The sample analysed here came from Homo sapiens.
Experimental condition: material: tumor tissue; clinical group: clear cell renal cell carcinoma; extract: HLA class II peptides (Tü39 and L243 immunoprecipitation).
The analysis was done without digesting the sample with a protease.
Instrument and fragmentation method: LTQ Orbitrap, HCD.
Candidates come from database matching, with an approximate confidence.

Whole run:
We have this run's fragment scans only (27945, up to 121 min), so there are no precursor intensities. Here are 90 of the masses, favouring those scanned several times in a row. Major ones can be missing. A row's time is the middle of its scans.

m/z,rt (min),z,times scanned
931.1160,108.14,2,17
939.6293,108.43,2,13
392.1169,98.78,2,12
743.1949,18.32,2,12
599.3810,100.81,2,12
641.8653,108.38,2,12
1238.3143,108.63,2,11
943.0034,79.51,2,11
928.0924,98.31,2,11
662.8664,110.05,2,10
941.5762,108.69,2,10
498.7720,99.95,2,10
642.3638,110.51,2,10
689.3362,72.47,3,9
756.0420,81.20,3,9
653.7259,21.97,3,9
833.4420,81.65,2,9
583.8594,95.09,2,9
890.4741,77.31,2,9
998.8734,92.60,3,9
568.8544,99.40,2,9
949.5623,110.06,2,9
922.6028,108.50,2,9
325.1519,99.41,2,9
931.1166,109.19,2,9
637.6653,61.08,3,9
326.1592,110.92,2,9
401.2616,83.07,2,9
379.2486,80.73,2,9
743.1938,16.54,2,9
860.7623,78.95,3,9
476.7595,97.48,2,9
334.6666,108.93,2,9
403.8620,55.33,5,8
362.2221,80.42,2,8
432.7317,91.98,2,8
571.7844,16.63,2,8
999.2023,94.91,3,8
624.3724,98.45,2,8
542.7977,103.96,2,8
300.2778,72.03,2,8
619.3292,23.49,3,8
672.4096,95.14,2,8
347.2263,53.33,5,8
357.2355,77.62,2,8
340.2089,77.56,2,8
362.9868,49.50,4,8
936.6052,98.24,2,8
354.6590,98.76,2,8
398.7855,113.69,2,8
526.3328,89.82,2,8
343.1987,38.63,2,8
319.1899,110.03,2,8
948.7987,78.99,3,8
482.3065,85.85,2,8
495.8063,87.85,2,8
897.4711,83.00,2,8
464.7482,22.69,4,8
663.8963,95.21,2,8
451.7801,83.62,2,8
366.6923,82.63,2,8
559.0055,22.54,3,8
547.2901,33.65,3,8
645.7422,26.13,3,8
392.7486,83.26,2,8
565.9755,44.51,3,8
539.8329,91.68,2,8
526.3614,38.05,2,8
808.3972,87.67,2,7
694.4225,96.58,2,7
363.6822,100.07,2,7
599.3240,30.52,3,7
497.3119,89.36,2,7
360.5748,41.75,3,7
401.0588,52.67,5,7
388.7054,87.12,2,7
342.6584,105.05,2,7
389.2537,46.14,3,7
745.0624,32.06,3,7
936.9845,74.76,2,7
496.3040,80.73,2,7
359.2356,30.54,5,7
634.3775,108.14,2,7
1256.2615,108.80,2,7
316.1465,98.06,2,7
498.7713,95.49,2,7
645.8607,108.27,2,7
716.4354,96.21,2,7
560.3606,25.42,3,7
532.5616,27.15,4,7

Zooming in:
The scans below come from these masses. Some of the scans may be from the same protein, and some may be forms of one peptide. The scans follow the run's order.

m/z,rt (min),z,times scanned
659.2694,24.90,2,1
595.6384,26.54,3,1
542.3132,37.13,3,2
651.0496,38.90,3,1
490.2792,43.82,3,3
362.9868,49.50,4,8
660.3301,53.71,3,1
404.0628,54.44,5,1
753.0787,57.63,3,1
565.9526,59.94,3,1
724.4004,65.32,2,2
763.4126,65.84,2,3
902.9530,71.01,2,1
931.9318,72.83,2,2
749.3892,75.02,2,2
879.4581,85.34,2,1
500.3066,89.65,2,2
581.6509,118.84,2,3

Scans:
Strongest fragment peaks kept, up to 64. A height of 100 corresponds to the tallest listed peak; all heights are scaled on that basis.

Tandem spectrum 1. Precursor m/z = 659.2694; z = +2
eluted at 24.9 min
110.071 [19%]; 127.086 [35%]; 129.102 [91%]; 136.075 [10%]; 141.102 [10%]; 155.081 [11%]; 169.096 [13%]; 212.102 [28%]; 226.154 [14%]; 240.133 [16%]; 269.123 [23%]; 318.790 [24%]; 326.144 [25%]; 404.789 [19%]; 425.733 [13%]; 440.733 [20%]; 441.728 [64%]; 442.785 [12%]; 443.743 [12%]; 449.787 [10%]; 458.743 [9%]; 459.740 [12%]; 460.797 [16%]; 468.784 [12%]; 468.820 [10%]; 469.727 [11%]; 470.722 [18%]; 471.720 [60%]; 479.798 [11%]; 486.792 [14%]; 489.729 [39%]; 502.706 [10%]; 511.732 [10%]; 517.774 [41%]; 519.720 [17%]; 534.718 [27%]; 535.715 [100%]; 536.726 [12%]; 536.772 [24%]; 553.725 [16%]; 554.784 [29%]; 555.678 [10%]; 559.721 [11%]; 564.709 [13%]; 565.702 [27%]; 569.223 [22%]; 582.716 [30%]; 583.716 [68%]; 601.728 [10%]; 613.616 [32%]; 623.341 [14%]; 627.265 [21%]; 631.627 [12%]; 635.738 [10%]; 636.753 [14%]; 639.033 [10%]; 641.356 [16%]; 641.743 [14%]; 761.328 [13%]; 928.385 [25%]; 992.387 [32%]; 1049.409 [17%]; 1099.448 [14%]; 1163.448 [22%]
Ion assignments:
* 110.071 = imm H
* 127.086 = a2
* 136.075 = imm Y
* 155.081 = b2
* 212.102 = b3
* 269.123 = b4
* 326.144 = b5
* 502.706 = b13-H2O²⁺
* 559.721 = b14-H2O²⁺
* 627.265 = precursor-CH4SO²⁺
* 761.328 = b10
* 928.385 = y10-CH4SO
* 992.387 = y10
* 1049.409 = y11
* 1099.448 = y13-CH4SO
* 1163.448 = y13
Candidates:
1. GPGGGPGGSHM(ox)GGNY (prob. 90%)

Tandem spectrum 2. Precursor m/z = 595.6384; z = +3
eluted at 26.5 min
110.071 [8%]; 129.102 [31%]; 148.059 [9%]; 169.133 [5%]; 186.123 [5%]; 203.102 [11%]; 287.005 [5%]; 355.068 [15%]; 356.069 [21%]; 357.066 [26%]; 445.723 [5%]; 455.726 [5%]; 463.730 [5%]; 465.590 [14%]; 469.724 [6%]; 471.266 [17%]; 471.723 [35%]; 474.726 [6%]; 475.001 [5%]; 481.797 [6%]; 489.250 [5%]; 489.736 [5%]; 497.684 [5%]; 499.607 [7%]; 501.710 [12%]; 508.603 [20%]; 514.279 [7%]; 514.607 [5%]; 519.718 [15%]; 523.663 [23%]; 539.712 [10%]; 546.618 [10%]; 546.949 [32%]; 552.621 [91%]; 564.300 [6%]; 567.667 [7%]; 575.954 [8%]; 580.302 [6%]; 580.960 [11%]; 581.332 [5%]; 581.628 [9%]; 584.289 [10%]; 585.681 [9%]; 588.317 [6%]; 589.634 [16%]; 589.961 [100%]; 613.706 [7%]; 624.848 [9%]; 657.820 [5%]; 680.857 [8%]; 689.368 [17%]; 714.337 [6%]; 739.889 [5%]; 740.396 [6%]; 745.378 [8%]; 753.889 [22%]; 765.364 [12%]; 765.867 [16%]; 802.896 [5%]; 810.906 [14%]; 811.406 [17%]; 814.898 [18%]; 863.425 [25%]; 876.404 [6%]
Ion assignments:
* 148.059 = y1
* 471.266 = b4
* 581.332 = b10-NH3²⁺
* 589.634 = precursor-H2O³⁺
* 589.961 = precursor-NH3³⁺
* 624.848 = b11-NH3²⁺
* 657.820 = y11²⁺
* 689.368 = b12-NH3²⁺
* 753.889 = b13-NH3²⁺
* 765.364 = y13²⁺
* 765.867 = y13²⁺ 13C
* 810.906 = b14-NH3²⁺
* 811.406 = b14-NH3²⁺ 13C
* 814.898 = y14²⁺
* 876.404 = y7
Candidates:
1. RVTNPNARLRSEENE (prob. 90%)

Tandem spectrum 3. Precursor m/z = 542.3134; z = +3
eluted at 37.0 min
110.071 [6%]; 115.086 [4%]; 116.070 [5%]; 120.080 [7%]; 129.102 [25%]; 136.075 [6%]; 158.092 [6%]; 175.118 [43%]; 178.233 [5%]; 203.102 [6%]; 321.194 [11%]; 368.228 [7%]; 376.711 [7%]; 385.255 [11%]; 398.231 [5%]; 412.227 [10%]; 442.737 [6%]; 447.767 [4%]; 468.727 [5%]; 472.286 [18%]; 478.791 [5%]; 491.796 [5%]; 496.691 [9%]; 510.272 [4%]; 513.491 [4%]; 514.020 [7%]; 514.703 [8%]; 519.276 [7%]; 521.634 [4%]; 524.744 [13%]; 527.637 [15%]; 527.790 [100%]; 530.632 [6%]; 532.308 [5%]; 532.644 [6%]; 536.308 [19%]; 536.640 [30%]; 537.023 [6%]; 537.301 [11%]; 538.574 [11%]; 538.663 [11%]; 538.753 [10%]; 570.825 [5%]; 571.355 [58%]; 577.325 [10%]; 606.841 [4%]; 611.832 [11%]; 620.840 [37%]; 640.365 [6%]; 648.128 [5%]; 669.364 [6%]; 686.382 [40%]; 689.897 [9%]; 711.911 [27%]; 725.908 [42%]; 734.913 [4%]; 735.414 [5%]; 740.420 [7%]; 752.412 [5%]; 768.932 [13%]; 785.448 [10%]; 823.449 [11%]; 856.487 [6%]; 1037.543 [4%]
Ion assignments:
* 158.092 = y1-NH3
* 175.118 = y1
* 321.194 = b6²⁺
* 368.228 = y3-NH3
* 376.711 = b7-NH3²⁺
* 385.255 = y3
* 412.227 = b8-NH3²⁺
* 472.286 = y4
* 519.276 = b10-NH3²⁺
* 527.790 = b10²⁺
* 536.308 = precursor-H2O³⁺
* 536.640 = precursor-NH3³⁺
* 570.825 = y10²⁺
* 571.355 = y5
* 577.325 = b11²⁺
* 611.832 = b12-H2O²⁺
* 620.840 = b12²⁺
* 640.365 = y11-NH3²⁺
* 669.364 = b13²⁺
* 686.382 = y6
* 689.897 = y12-NH3²⁺
* 725.908 = b14²⁺
* 740.420 = y13-NH3²⁺
* 752.412 = b7-NH3
* 768.932 = y14-NH3²⁺
* 785.448 = y7
* 823.449 = b8-NH3
* 856.487 = y8
* 1037.543 = b10-NH3
Candidates:
1. AGTVRRQAVDVSPLR (prob. 99%)

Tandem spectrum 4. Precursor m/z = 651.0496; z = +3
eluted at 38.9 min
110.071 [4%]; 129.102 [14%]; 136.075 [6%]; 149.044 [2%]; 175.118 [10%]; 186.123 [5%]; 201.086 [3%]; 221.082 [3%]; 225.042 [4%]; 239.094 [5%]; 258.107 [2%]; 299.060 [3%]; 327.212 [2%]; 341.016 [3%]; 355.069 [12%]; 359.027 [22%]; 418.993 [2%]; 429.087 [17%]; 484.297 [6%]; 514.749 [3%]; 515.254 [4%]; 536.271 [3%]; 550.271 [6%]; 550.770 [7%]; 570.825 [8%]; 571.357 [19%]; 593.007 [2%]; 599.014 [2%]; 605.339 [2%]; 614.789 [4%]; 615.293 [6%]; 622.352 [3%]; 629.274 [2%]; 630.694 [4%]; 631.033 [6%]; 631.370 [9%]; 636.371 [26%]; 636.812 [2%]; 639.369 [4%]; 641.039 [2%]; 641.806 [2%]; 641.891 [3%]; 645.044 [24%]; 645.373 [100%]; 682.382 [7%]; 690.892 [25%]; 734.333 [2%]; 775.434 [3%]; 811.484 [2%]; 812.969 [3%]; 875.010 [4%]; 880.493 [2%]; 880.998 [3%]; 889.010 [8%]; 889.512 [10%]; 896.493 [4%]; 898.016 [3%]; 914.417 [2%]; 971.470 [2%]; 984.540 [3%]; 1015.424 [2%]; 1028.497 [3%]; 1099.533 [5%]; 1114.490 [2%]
Compared with scan 3, this peptide measures about 326.21 Da heavier. Shared peaks include that scan's y1, y5 and y10²⁺. Shifted by that mass, divided by the ion's charge: scan 3's b6²⁺ to 484.297 (b9²⁺ here), b10²⁺ to 690.892 (b13²⁺ here), b14²⁺ to 889.010 (b17²⁺ here).
Ion assignments:
* 175.118 = y1
* 327.212 = b3
* 484.297 = b9²⁺
* 570.825 = y10²⁺
* 571.357 = y5
* 645.044 = precursor-H2O³⁺
* 645.373 = precursor-NH3³⁺
* 682.382 = b13-NH3²⁺
* 690.892 = b13²⁺
* 775.434 = b15-NH3²⁺
* 811.484 = b8
* 812.969 = y15²⁺
* 880.493 = b17-NH3²⁺
* 880.998 = b17-NH3²⁺ 13C
* 889.010 = b17²⁺
* 889.512 = b17²⁺ 13C
* 984.540 = y9
Candidates:
1. IGRAGTVRRQAVDVSPLR (prob. 90%)

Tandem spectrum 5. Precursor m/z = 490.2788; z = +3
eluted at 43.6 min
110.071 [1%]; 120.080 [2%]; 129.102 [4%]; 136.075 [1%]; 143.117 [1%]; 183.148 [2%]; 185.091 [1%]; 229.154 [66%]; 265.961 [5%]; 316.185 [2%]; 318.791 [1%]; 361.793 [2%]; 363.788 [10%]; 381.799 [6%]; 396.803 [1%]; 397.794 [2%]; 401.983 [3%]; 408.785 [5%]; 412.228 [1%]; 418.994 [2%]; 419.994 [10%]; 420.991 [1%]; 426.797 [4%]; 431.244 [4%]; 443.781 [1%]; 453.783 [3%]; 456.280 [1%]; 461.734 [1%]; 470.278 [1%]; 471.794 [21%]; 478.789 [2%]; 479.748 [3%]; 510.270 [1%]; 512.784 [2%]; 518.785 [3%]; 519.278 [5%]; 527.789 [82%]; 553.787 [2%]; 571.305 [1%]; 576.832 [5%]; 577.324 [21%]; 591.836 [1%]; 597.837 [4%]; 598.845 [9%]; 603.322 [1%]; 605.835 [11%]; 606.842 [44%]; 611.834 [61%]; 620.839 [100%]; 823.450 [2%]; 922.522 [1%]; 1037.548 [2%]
Relative to scan 3, this peptide measures about 156.10 Da lighter. Shared peaks include that scan's b10²⁺, b11²⁺ and b12²⁺. Shifted by that mass: that scan's y3 to 229.154 (y2 here), y4 to 316.185 (y3 here).
Ion assignments:
* 185.091 = internal SP
* 229.154 = y2
* 316.185 = y3
* 412.228 = b8-NH3²⁺
* 470.278 = b9²⁺
* 518.785 = b10-H2O²⁺
* 519.278 = b10-NH3²⁺
* 527.789 = b10²⁺
* 577.324 = b11²⁺
* 611.834 = b12-H2O²⁺
* 620.839 = b12²⁺
* 823.450 = b8-NH3
* 922.522 = b9-NH3
* 1037.548 = b10-NH3
Candidates:
1. AGTVRRQAVDVSPL (prob. 90%)

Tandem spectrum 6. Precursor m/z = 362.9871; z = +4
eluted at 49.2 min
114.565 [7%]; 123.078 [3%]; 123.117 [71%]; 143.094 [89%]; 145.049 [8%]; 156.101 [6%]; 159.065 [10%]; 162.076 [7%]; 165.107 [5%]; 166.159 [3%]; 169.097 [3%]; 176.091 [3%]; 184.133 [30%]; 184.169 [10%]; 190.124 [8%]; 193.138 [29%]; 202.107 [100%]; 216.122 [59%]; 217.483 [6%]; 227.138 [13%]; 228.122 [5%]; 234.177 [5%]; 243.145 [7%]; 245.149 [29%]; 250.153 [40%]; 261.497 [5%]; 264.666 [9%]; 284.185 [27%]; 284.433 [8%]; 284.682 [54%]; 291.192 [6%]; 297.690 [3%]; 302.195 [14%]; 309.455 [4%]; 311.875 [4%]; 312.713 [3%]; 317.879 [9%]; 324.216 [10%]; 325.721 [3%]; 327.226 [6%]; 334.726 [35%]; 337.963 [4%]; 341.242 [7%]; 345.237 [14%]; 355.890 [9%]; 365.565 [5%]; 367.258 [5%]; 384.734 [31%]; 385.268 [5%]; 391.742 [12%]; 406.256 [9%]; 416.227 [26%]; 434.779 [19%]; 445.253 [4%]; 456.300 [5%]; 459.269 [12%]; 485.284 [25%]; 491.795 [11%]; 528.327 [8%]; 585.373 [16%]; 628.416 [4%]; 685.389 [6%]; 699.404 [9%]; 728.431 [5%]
Ion assignments: nothing assigned
Candidates: no reliable match

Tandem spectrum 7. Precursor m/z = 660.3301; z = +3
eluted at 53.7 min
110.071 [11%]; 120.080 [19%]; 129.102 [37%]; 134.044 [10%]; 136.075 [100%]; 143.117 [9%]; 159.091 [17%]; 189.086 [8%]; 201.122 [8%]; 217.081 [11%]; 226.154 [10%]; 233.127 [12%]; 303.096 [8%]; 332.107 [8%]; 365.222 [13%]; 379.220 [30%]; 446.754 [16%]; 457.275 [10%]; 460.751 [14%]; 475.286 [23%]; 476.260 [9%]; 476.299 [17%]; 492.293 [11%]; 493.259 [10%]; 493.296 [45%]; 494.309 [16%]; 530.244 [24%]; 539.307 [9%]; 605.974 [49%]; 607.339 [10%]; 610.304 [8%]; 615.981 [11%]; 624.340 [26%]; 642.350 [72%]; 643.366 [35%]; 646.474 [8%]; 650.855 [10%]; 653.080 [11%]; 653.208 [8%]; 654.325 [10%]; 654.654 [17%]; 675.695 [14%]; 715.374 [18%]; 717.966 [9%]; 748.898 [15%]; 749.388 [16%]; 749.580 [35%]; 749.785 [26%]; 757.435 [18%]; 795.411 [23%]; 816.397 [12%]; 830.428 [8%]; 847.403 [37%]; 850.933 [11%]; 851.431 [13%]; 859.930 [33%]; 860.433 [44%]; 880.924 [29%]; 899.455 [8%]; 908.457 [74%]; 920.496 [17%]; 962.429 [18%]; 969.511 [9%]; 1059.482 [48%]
Ion assignments:
* 120.080 = imm F
* 134.044 = y1
* 136.075 = imm Y
* 159.091 = imm W
* 233.127 = a2
* 460.751 = b7²⁺
* 530.244 = y9²⁺
* 605.974 = y15³⁺
* 654.325 = precursor-H2O³⁺
* 654.654 = precursor-NH3³⁺
* 757.435 = internal PEKRFV
* 795.411 = y13²⁺
* 830.428 = b14²⁺
* 847.403 = y7
* 850.933 = y14-H2O²⁺
* 851.431 = y14-H2O²⁺ 13C
* 859.930 = y14²⁺
* 860.433 = y14²⁺ 13C
* 899.455 = y15-H2O²⁺
* 908.457 = y15²⁺
* 920.496 = b7
* 962.429 = y8
* 1059.482 = y9
Candidates:
1. YPEKRFVPDGNRISWD (prob. 99%)

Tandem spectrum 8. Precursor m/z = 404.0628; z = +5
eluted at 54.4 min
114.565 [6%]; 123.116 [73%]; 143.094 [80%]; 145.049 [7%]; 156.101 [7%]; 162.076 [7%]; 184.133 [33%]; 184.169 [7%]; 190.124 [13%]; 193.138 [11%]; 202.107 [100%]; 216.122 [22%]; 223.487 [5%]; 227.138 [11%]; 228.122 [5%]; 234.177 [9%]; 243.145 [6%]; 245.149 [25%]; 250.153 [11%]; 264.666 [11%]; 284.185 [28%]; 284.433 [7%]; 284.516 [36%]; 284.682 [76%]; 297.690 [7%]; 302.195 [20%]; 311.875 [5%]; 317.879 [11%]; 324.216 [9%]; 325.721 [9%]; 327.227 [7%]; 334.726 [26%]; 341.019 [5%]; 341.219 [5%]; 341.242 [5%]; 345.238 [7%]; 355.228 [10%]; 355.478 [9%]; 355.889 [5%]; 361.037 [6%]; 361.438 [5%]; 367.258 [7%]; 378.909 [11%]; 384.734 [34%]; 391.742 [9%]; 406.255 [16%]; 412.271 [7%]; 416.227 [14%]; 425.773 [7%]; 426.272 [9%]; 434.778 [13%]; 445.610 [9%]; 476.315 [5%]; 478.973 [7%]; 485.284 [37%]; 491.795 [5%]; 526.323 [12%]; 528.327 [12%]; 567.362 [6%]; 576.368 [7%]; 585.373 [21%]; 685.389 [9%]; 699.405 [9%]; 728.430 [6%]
Ion assignments: nothing assigned
Candidates: none found

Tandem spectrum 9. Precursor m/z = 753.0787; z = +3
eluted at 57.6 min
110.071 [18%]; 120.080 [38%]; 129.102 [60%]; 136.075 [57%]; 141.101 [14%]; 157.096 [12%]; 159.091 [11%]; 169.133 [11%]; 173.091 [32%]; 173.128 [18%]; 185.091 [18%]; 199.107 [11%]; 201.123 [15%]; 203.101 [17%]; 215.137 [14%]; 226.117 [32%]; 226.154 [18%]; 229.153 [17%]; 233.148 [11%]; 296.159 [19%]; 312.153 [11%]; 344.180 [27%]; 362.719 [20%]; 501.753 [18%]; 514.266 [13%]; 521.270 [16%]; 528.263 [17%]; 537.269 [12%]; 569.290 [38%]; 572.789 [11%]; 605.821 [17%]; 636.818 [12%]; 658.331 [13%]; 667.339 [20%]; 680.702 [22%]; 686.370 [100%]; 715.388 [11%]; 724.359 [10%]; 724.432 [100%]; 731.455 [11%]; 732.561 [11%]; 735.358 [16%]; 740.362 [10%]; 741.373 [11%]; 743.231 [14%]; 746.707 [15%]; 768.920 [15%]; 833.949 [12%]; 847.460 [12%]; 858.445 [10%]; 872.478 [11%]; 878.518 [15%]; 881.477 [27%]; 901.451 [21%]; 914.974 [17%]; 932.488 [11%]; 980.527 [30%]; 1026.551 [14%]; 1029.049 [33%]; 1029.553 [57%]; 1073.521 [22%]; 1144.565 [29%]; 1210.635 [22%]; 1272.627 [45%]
Ion assignments:
* 173.128 = a2
* 201.123 = b2
* 229.153 = y2
* 296.159 = internal PPT
* 362.719 = y6²⁺
* 521.270 = internal PPTPQ
* 605.821 = y11²⁺
* 686.370 = y19³⁺
* 724.432 = y6
* 768.920 = y14²⁺
* 881.477 = y16²⁺
* 980.527 = y18²⁺
* 1026.551 = y9
* 1029.049 = y19²⁺
* 1029.553 = y19²⁺ 13C
* 1210.635 = y11
Candidates:
1. ISPPTPQPKTPSSSQPERLPI (prob. 90%)
Another precursor seems to contribute: LRSWTAADTAAQIT, 2+, precursor 752.89. Ions: y2 233.148, b6 715.388, b8 901.451, b11 1144.565, b12 1272.627

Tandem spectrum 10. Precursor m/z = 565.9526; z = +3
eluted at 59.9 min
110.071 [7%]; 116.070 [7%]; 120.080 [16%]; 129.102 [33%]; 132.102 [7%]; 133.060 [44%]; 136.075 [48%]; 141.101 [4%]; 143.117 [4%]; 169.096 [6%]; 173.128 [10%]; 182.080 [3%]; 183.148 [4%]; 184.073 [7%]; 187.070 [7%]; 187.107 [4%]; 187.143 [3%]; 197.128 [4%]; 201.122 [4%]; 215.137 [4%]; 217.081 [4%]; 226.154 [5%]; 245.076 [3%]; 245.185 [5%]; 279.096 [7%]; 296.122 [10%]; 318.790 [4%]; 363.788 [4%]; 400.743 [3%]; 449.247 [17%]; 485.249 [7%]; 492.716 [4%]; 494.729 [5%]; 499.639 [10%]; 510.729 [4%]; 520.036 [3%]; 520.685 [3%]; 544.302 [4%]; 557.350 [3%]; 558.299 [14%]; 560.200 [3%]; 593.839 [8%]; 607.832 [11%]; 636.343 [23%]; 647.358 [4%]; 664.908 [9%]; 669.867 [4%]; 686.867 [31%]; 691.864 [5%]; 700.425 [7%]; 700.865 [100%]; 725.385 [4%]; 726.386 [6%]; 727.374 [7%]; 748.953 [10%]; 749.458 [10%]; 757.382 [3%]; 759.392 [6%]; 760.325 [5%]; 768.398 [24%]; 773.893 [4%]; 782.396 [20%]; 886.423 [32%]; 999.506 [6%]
Ion assignments:
* 120.080 = imm F
* 133.060 = y1
* 136.075 = imm Y
* 187.070 = b2
* 279.096 = y2-NH3
* 296.122 = y2
* 449.247 = b8²⁺
* 558.299 = b10²⁺
* 607.832 = b11²⁺
* 636.343 = b12²⁺
* 691.864 = b13-H2O²⁺
* 700.865 = b13²⁺
* 782.396 = b14²⁺
Candidates:
1. EGVRRALDFAVGEYN (prob. 99%)

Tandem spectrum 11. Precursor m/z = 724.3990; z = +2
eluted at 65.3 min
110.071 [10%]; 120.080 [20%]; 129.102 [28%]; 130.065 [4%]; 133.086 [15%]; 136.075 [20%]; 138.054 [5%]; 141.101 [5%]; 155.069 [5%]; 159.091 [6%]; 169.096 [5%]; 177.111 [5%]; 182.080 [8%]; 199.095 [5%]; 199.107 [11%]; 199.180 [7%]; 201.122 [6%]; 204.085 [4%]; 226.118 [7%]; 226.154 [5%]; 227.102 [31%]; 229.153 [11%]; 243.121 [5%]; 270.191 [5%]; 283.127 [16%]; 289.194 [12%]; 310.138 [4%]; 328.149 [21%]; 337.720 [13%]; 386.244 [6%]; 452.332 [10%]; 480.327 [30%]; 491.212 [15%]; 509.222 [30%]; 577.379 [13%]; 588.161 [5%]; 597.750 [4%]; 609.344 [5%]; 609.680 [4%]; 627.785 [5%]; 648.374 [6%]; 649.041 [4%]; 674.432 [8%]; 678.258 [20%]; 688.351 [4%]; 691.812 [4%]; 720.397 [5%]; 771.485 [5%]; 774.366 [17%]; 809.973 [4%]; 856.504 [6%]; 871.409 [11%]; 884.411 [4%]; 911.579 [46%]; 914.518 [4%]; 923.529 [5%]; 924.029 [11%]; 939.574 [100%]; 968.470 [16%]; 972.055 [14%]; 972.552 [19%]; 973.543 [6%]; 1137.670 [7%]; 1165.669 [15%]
Ion assignments:
* 136.075 = imm Y
* 141.101 = internal PA-CO
* 169.096 = internal PA
* 182.080 = y1
* 199.107 = internal PE-CO
* 227.102 = internal PE
* 270.191 = b2
* 283.127 = y2
* 310.138 = internal PET-H2O
* 328.149 = internal PET
* 337.720 = b6²⁺
* 386.244 = b7²⁺
* 452.332 = a4
* 480.327 = b4
* 491.212 = y4-H2O
* 509.222 = y4
* 577.379 = b5
* 674.432 = b6
* 771.485 = b7
* 774.366 = y7
* 871.409 = y8
* 911.579 = a9
* 939.574 = b9
* 968.470 = y9
* 1137.670 = a11
* 1165.669 = b11
Candidates:
1. RIPLPPPPAPETY (prob. 99%)

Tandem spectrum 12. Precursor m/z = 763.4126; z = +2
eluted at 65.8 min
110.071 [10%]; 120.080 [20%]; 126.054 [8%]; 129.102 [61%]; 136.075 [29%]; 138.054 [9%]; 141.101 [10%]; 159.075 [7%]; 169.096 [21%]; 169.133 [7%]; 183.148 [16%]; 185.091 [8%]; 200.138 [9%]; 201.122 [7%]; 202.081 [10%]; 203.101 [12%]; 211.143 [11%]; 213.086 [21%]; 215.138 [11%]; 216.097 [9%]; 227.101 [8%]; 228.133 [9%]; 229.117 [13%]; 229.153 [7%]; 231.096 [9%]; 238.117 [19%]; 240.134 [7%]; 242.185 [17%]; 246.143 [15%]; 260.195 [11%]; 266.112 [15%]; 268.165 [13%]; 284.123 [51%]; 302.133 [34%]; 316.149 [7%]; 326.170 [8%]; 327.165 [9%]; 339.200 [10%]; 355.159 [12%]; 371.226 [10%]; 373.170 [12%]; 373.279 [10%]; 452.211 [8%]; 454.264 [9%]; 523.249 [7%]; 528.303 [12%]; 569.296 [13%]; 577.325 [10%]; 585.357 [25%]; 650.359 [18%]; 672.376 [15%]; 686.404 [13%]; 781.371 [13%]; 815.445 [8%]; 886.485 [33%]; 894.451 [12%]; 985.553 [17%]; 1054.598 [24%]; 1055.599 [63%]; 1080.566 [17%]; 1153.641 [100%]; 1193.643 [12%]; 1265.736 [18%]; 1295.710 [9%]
Ion assignments:
* 203.101 = a2
* 213.086 = b2-H2O
* 231.096 = b2
* 240.134 = internal AAP
* 242.185 = y2-H2O
* 260.195 = y2
* 268.165 = internal PAV
* 284.123 = b3-H2O
* 302.133 = b3
* 326.170 = internal PDI
* 339.200 = internal APAV
* 355.159 = b4-H2O
* 373.170 = b4
* 373.279 = y3
* 452.211 = b5-H2O
* 454.264 = internal PDIK
* 523.249 = b6-H2O
* 577.325 = y11²⁺
* 585.357 = y5
* 686.404 = y6
* 815.445 = y7
* 886.485 = y8
* 985.553 = y9
* 1153.641 = y11
* 1295.710 = y13
Candidates:
1. ETAAPAVAETPDIKL (prob. 99%)

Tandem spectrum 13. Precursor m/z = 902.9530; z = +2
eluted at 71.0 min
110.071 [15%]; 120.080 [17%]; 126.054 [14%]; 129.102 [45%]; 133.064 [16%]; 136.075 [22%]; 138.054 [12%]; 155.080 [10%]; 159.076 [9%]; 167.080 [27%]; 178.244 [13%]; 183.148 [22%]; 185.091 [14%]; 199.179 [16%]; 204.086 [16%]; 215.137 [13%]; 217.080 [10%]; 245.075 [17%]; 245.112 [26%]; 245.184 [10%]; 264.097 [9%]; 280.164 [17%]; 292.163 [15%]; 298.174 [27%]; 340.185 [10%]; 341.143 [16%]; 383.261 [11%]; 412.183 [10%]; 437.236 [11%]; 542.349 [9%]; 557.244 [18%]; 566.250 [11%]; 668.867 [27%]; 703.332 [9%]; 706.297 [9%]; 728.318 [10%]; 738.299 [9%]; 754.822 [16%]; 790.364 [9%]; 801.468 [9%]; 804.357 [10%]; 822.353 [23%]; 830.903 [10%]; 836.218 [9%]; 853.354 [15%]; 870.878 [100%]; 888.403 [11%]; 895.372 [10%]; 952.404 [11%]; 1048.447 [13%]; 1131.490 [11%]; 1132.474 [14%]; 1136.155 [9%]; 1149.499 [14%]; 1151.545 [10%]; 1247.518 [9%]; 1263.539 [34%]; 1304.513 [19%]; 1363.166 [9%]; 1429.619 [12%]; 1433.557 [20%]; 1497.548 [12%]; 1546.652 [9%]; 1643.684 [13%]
Ion assignments:
* 136.075 = imm Y
* 217.080 = a2
* 245.075 = b2
* 245.184 = y2
* 542.349 = y5
* 566.250 = b10-H2O²⁺
* 1048.447 = b9
* 1131.490 = b10-H2O
* 1132.474 = b10-NH3
* 1149.499 = b10
* 1263.539 = b11
* 1429.619 = b13-H2O
Candidates:
1. DEYKPQDATTNPSLIL (prob. 90%)

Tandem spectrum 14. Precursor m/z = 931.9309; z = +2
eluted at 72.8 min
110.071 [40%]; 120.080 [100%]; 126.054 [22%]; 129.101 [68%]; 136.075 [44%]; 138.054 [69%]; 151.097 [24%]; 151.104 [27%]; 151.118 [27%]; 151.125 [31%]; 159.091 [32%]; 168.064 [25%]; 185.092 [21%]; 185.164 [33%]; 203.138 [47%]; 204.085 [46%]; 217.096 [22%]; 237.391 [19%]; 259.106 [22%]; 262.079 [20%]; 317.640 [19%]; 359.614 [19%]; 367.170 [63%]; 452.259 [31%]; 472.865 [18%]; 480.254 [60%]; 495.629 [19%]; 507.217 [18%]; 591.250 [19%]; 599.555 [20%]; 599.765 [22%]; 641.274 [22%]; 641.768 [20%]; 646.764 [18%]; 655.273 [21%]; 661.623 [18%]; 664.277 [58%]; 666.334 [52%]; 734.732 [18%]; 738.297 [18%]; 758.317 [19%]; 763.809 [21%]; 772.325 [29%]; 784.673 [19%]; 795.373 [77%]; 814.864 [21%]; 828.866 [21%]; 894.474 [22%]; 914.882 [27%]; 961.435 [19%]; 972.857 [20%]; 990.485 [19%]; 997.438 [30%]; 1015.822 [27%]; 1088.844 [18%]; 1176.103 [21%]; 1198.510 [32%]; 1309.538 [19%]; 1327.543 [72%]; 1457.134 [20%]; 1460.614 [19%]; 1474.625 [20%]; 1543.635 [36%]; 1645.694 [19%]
Ion assignments:
* 110.071 = imm H
* 120.080 = imm F
* 159.091 = imm W
* 203.138 = y2
* 367.170 = b3
* 452.259 = a4
* 480.254 = b4
* 591.250 = b10-NH3²⁺
* 599.765 = b10²⁺
* 655.273 = b11-H2O²⁺
* 664.277 = b11²⁺
* 666.334 = b5
* 772.325 = b13-H2O²⁺
* 795.373 = b6
* 997.438 = b8
* 1198.510 = b10
* 1309.538 = b11-H2O
* 1327.543 = b11
* 1474.625 = b12
* 1543.635 = b13-H2O
Candidates:
1. TQHIWESDSNEFSVIA (prob. 99%)

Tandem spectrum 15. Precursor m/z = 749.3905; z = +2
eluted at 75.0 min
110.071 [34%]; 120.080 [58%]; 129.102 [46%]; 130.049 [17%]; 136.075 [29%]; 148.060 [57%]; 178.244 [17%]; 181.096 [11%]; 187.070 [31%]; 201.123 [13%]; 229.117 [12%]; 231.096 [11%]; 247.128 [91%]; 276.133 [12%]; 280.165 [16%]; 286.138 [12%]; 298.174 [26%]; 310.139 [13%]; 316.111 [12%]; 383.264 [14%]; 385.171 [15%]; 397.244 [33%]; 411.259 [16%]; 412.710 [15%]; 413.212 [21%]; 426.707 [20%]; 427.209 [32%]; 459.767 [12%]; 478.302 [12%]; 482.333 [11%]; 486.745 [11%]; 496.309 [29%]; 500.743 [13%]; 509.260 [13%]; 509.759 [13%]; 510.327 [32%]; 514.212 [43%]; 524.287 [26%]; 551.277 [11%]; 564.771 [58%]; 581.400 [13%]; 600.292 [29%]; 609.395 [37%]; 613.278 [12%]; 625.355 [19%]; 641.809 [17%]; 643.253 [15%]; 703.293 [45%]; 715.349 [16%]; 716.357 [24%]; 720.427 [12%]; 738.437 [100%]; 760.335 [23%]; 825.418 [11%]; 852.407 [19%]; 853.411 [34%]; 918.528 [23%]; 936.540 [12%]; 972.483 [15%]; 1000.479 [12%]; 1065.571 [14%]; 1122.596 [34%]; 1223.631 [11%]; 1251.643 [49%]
Ion assignments:
* 130.049 = y1-H2O
* 148.060 = y1
* 229.117 = y2-H2O
* 247.128 = y2
* 280.165 = b3-H2O
* 286.138 = internal GEV
* 298.174 = b3
* 316.111 = internal EGE
* 383.264 = a4
* 385.171 = internal PTEG
* 397.244 = internal PSIV
* 411.259 = b4
* 482.333 = a5
* 496.309 = internal PSIVV
* 510.327 = b5
* 514.212 = internal PTEGE
* 581.400 = a6
* 609.395 = b6
* 613.278 = internal PTEGEV
* 625.355 = internal PSIVVE
* 720.427 = b7-H2O
* 738.437 = b7
* 760.335 = y7
* 918.528 = b9-H2O
* 936.540 = b9
* 1065.571 = b10
* 1122.596 = b11
* 1251.643 = b12
Candidates:
1. LPSIVVEPTEGEVE (prob. 98%)

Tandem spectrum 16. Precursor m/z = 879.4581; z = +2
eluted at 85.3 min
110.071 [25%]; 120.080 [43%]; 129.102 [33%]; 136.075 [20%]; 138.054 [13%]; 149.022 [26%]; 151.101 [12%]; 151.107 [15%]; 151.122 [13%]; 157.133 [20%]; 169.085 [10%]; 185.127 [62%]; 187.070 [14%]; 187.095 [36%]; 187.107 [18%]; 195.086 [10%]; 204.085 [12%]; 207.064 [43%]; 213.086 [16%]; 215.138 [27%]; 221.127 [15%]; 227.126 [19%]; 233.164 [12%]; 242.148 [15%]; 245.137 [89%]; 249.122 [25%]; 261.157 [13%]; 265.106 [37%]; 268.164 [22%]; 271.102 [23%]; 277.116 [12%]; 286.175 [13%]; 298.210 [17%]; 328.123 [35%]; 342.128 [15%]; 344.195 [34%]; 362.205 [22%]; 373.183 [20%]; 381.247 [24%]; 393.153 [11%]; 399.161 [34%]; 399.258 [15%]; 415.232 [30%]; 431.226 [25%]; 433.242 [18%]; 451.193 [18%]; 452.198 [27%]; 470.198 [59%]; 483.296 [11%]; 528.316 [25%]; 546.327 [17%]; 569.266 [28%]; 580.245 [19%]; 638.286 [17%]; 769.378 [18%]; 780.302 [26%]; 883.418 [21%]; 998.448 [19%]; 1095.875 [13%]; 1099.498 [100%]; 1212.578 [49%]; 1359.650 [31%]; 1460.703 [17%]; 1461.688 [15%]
Ion assignments:
* 110.071 = imm H
* 120.080 = imm F
* 157.133 = a2
* 185.127 = b2
* 195.086 = internal GH
* 215.138 = internal LT
* 221.127 = internal TF-CO
* 233.164 = internal FI-CO
* 242.148 = internal VAA
* 249.122 = internal TF
* 261.157 = internal FI
* 268.164 = internal ALT-H2O
* 271.102 = y2
* 286.175 = internal ALT
* 298.210 = b3
* 328.123 = y3
* 344.195 = internal LTF-H2O
* 362.205 = internal LTF
* 381.247 = b4-H2O
* 399.161 = y4
* 399.258 = b4
* 433.242 = internal ALTF
* 470.198 = y5
* 528.316 = b5-H2O
* 546.327 = b5
* 569.266 = y6
* 769.378 = y8
* 883.418 = y9
* 998.448 = y10
* 1099.498 = y11
* 1212.578 = y12
* 1359.650 = y13
* 1460.703 = y14
Candidates:
1. LALTFITDNSLVAAGHD (prob. 99%)

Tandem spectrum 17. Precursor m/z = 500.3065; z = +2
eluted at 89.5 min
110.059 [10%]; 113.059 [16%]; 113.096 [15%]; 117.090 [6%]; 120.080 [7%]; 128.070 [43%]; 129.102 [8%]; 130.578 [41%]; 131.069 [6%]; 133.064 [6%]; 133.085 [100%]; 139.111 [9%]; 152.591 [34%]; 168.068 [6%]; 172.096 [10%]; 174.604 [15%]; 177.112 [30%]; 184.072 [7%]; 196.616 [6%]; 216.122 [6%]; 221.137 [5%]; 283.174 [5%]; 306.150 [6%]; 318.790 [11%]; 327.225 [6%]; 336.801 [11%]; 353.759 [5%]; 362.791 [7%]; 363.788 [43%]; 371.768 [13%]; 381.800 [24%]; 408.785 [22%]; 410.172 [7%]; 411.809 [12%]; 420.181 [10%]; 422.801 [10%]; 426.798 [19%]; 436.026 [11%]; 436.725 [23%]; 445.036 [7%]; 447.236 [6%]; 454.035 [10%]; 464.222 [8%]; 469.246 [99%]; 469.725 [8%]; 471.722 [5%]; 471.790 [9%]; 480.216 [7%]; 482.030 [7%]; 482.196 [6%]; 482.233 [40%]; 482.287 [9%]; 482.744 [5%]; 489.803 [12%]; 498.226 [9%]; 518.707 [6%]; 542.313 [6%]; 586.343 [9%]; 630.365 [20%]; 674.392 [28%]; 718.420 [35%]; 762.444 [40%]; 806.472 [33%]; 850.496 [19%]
Ion assignments: nothing assigned
Candidates: unidentified

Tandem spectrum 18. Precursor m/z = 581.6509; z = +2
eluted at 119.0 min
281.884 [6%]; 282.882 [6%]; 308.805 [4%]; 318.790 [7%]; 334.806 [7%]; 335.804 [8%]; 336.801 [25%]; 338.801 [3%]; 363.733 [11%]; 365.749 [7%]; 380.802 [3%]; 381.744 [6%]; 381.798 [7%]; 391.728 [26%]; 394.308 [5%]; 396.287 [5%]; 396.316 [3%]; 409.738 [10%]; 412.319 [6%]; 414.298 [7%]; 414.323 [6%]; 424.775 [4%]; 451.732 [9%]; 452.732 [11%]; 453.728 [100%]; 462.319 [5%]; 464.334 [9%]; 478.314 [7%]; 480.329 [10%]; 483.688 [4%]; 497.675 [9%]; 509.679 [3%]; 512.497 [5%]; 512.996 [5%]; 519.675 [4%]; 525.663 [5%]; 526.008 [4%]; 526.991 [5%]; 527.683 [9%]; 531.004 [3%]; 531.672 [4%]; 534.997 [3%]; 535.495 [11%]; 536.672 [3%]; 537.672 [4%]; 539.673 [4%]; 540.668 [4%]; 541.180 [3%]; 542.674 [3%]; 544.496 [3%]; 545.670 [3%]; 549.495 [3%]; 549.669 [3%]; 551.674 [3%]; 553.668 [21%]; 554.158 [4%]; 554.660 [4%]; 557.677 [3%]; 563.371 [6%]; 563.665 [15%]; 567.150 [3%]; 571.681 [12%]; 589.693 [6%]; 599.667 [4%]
Ion assignments: nothing assigned
Candidates: not identified

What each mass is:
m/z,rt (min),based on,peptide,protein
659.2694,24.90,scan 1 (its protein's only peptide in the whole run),GPGGGPGGSHM(ox)GGNY,FUS (rests on one peptide)
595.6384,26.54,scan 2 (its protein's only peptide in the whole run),RVTNPNARLRSEENE,RPL32 (rests on one peptide)
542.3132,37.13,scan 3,AGTVRRQAVDVSPLR,RPS5
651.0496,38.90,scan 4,IGRAGTVRRQAVDVSPLR,RPS5
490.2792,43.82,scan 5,AGTVRRQAVDVSPL,RPS5
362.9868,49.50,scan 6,not assigned,-
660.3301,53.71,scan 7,YPEKRFVPDGNRISWD,KDR
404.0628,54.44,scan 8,not assigned,-
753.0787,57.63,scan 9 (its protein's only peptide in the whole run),ISPPTPQPKTPSSSQPERLPI,PRPF3 (rests on one peptide)
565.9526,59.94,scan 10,EGVRRALDFAVGEYN,CST3
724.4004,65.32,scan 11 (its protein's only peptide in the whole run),RIPLPPPPAPETY,KHDRBS1 (rests on one peptide)
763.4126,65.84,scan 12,ETAAPAVAETPDIKL,RPS5
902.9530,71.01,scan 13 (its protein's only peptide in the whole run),DEYKPQDATTNPSLIL,TALDO1 (rests on one peptide)
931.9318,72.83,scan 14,TQHIWESDSNEFSVIA,HSP90B1
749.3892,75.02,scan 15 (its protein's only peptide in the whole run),LPSIVVEPTEGEVE,LBH (rests on one peptide)
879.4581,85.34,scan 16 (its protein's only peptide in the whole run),LALTFITDNSLVAAGHD,ARPC1B (rests on one peptide)
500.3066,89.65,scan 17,not assigned,-
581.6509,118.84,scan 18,not assigned,-

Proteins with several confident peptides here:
- Scans 3, 4, 5 and 12: 4 peptides of Small ribosomal subunit protein uS7 (RPS5, P46782). These scans cover residues 5-19 and 128-145 of its 204 residues.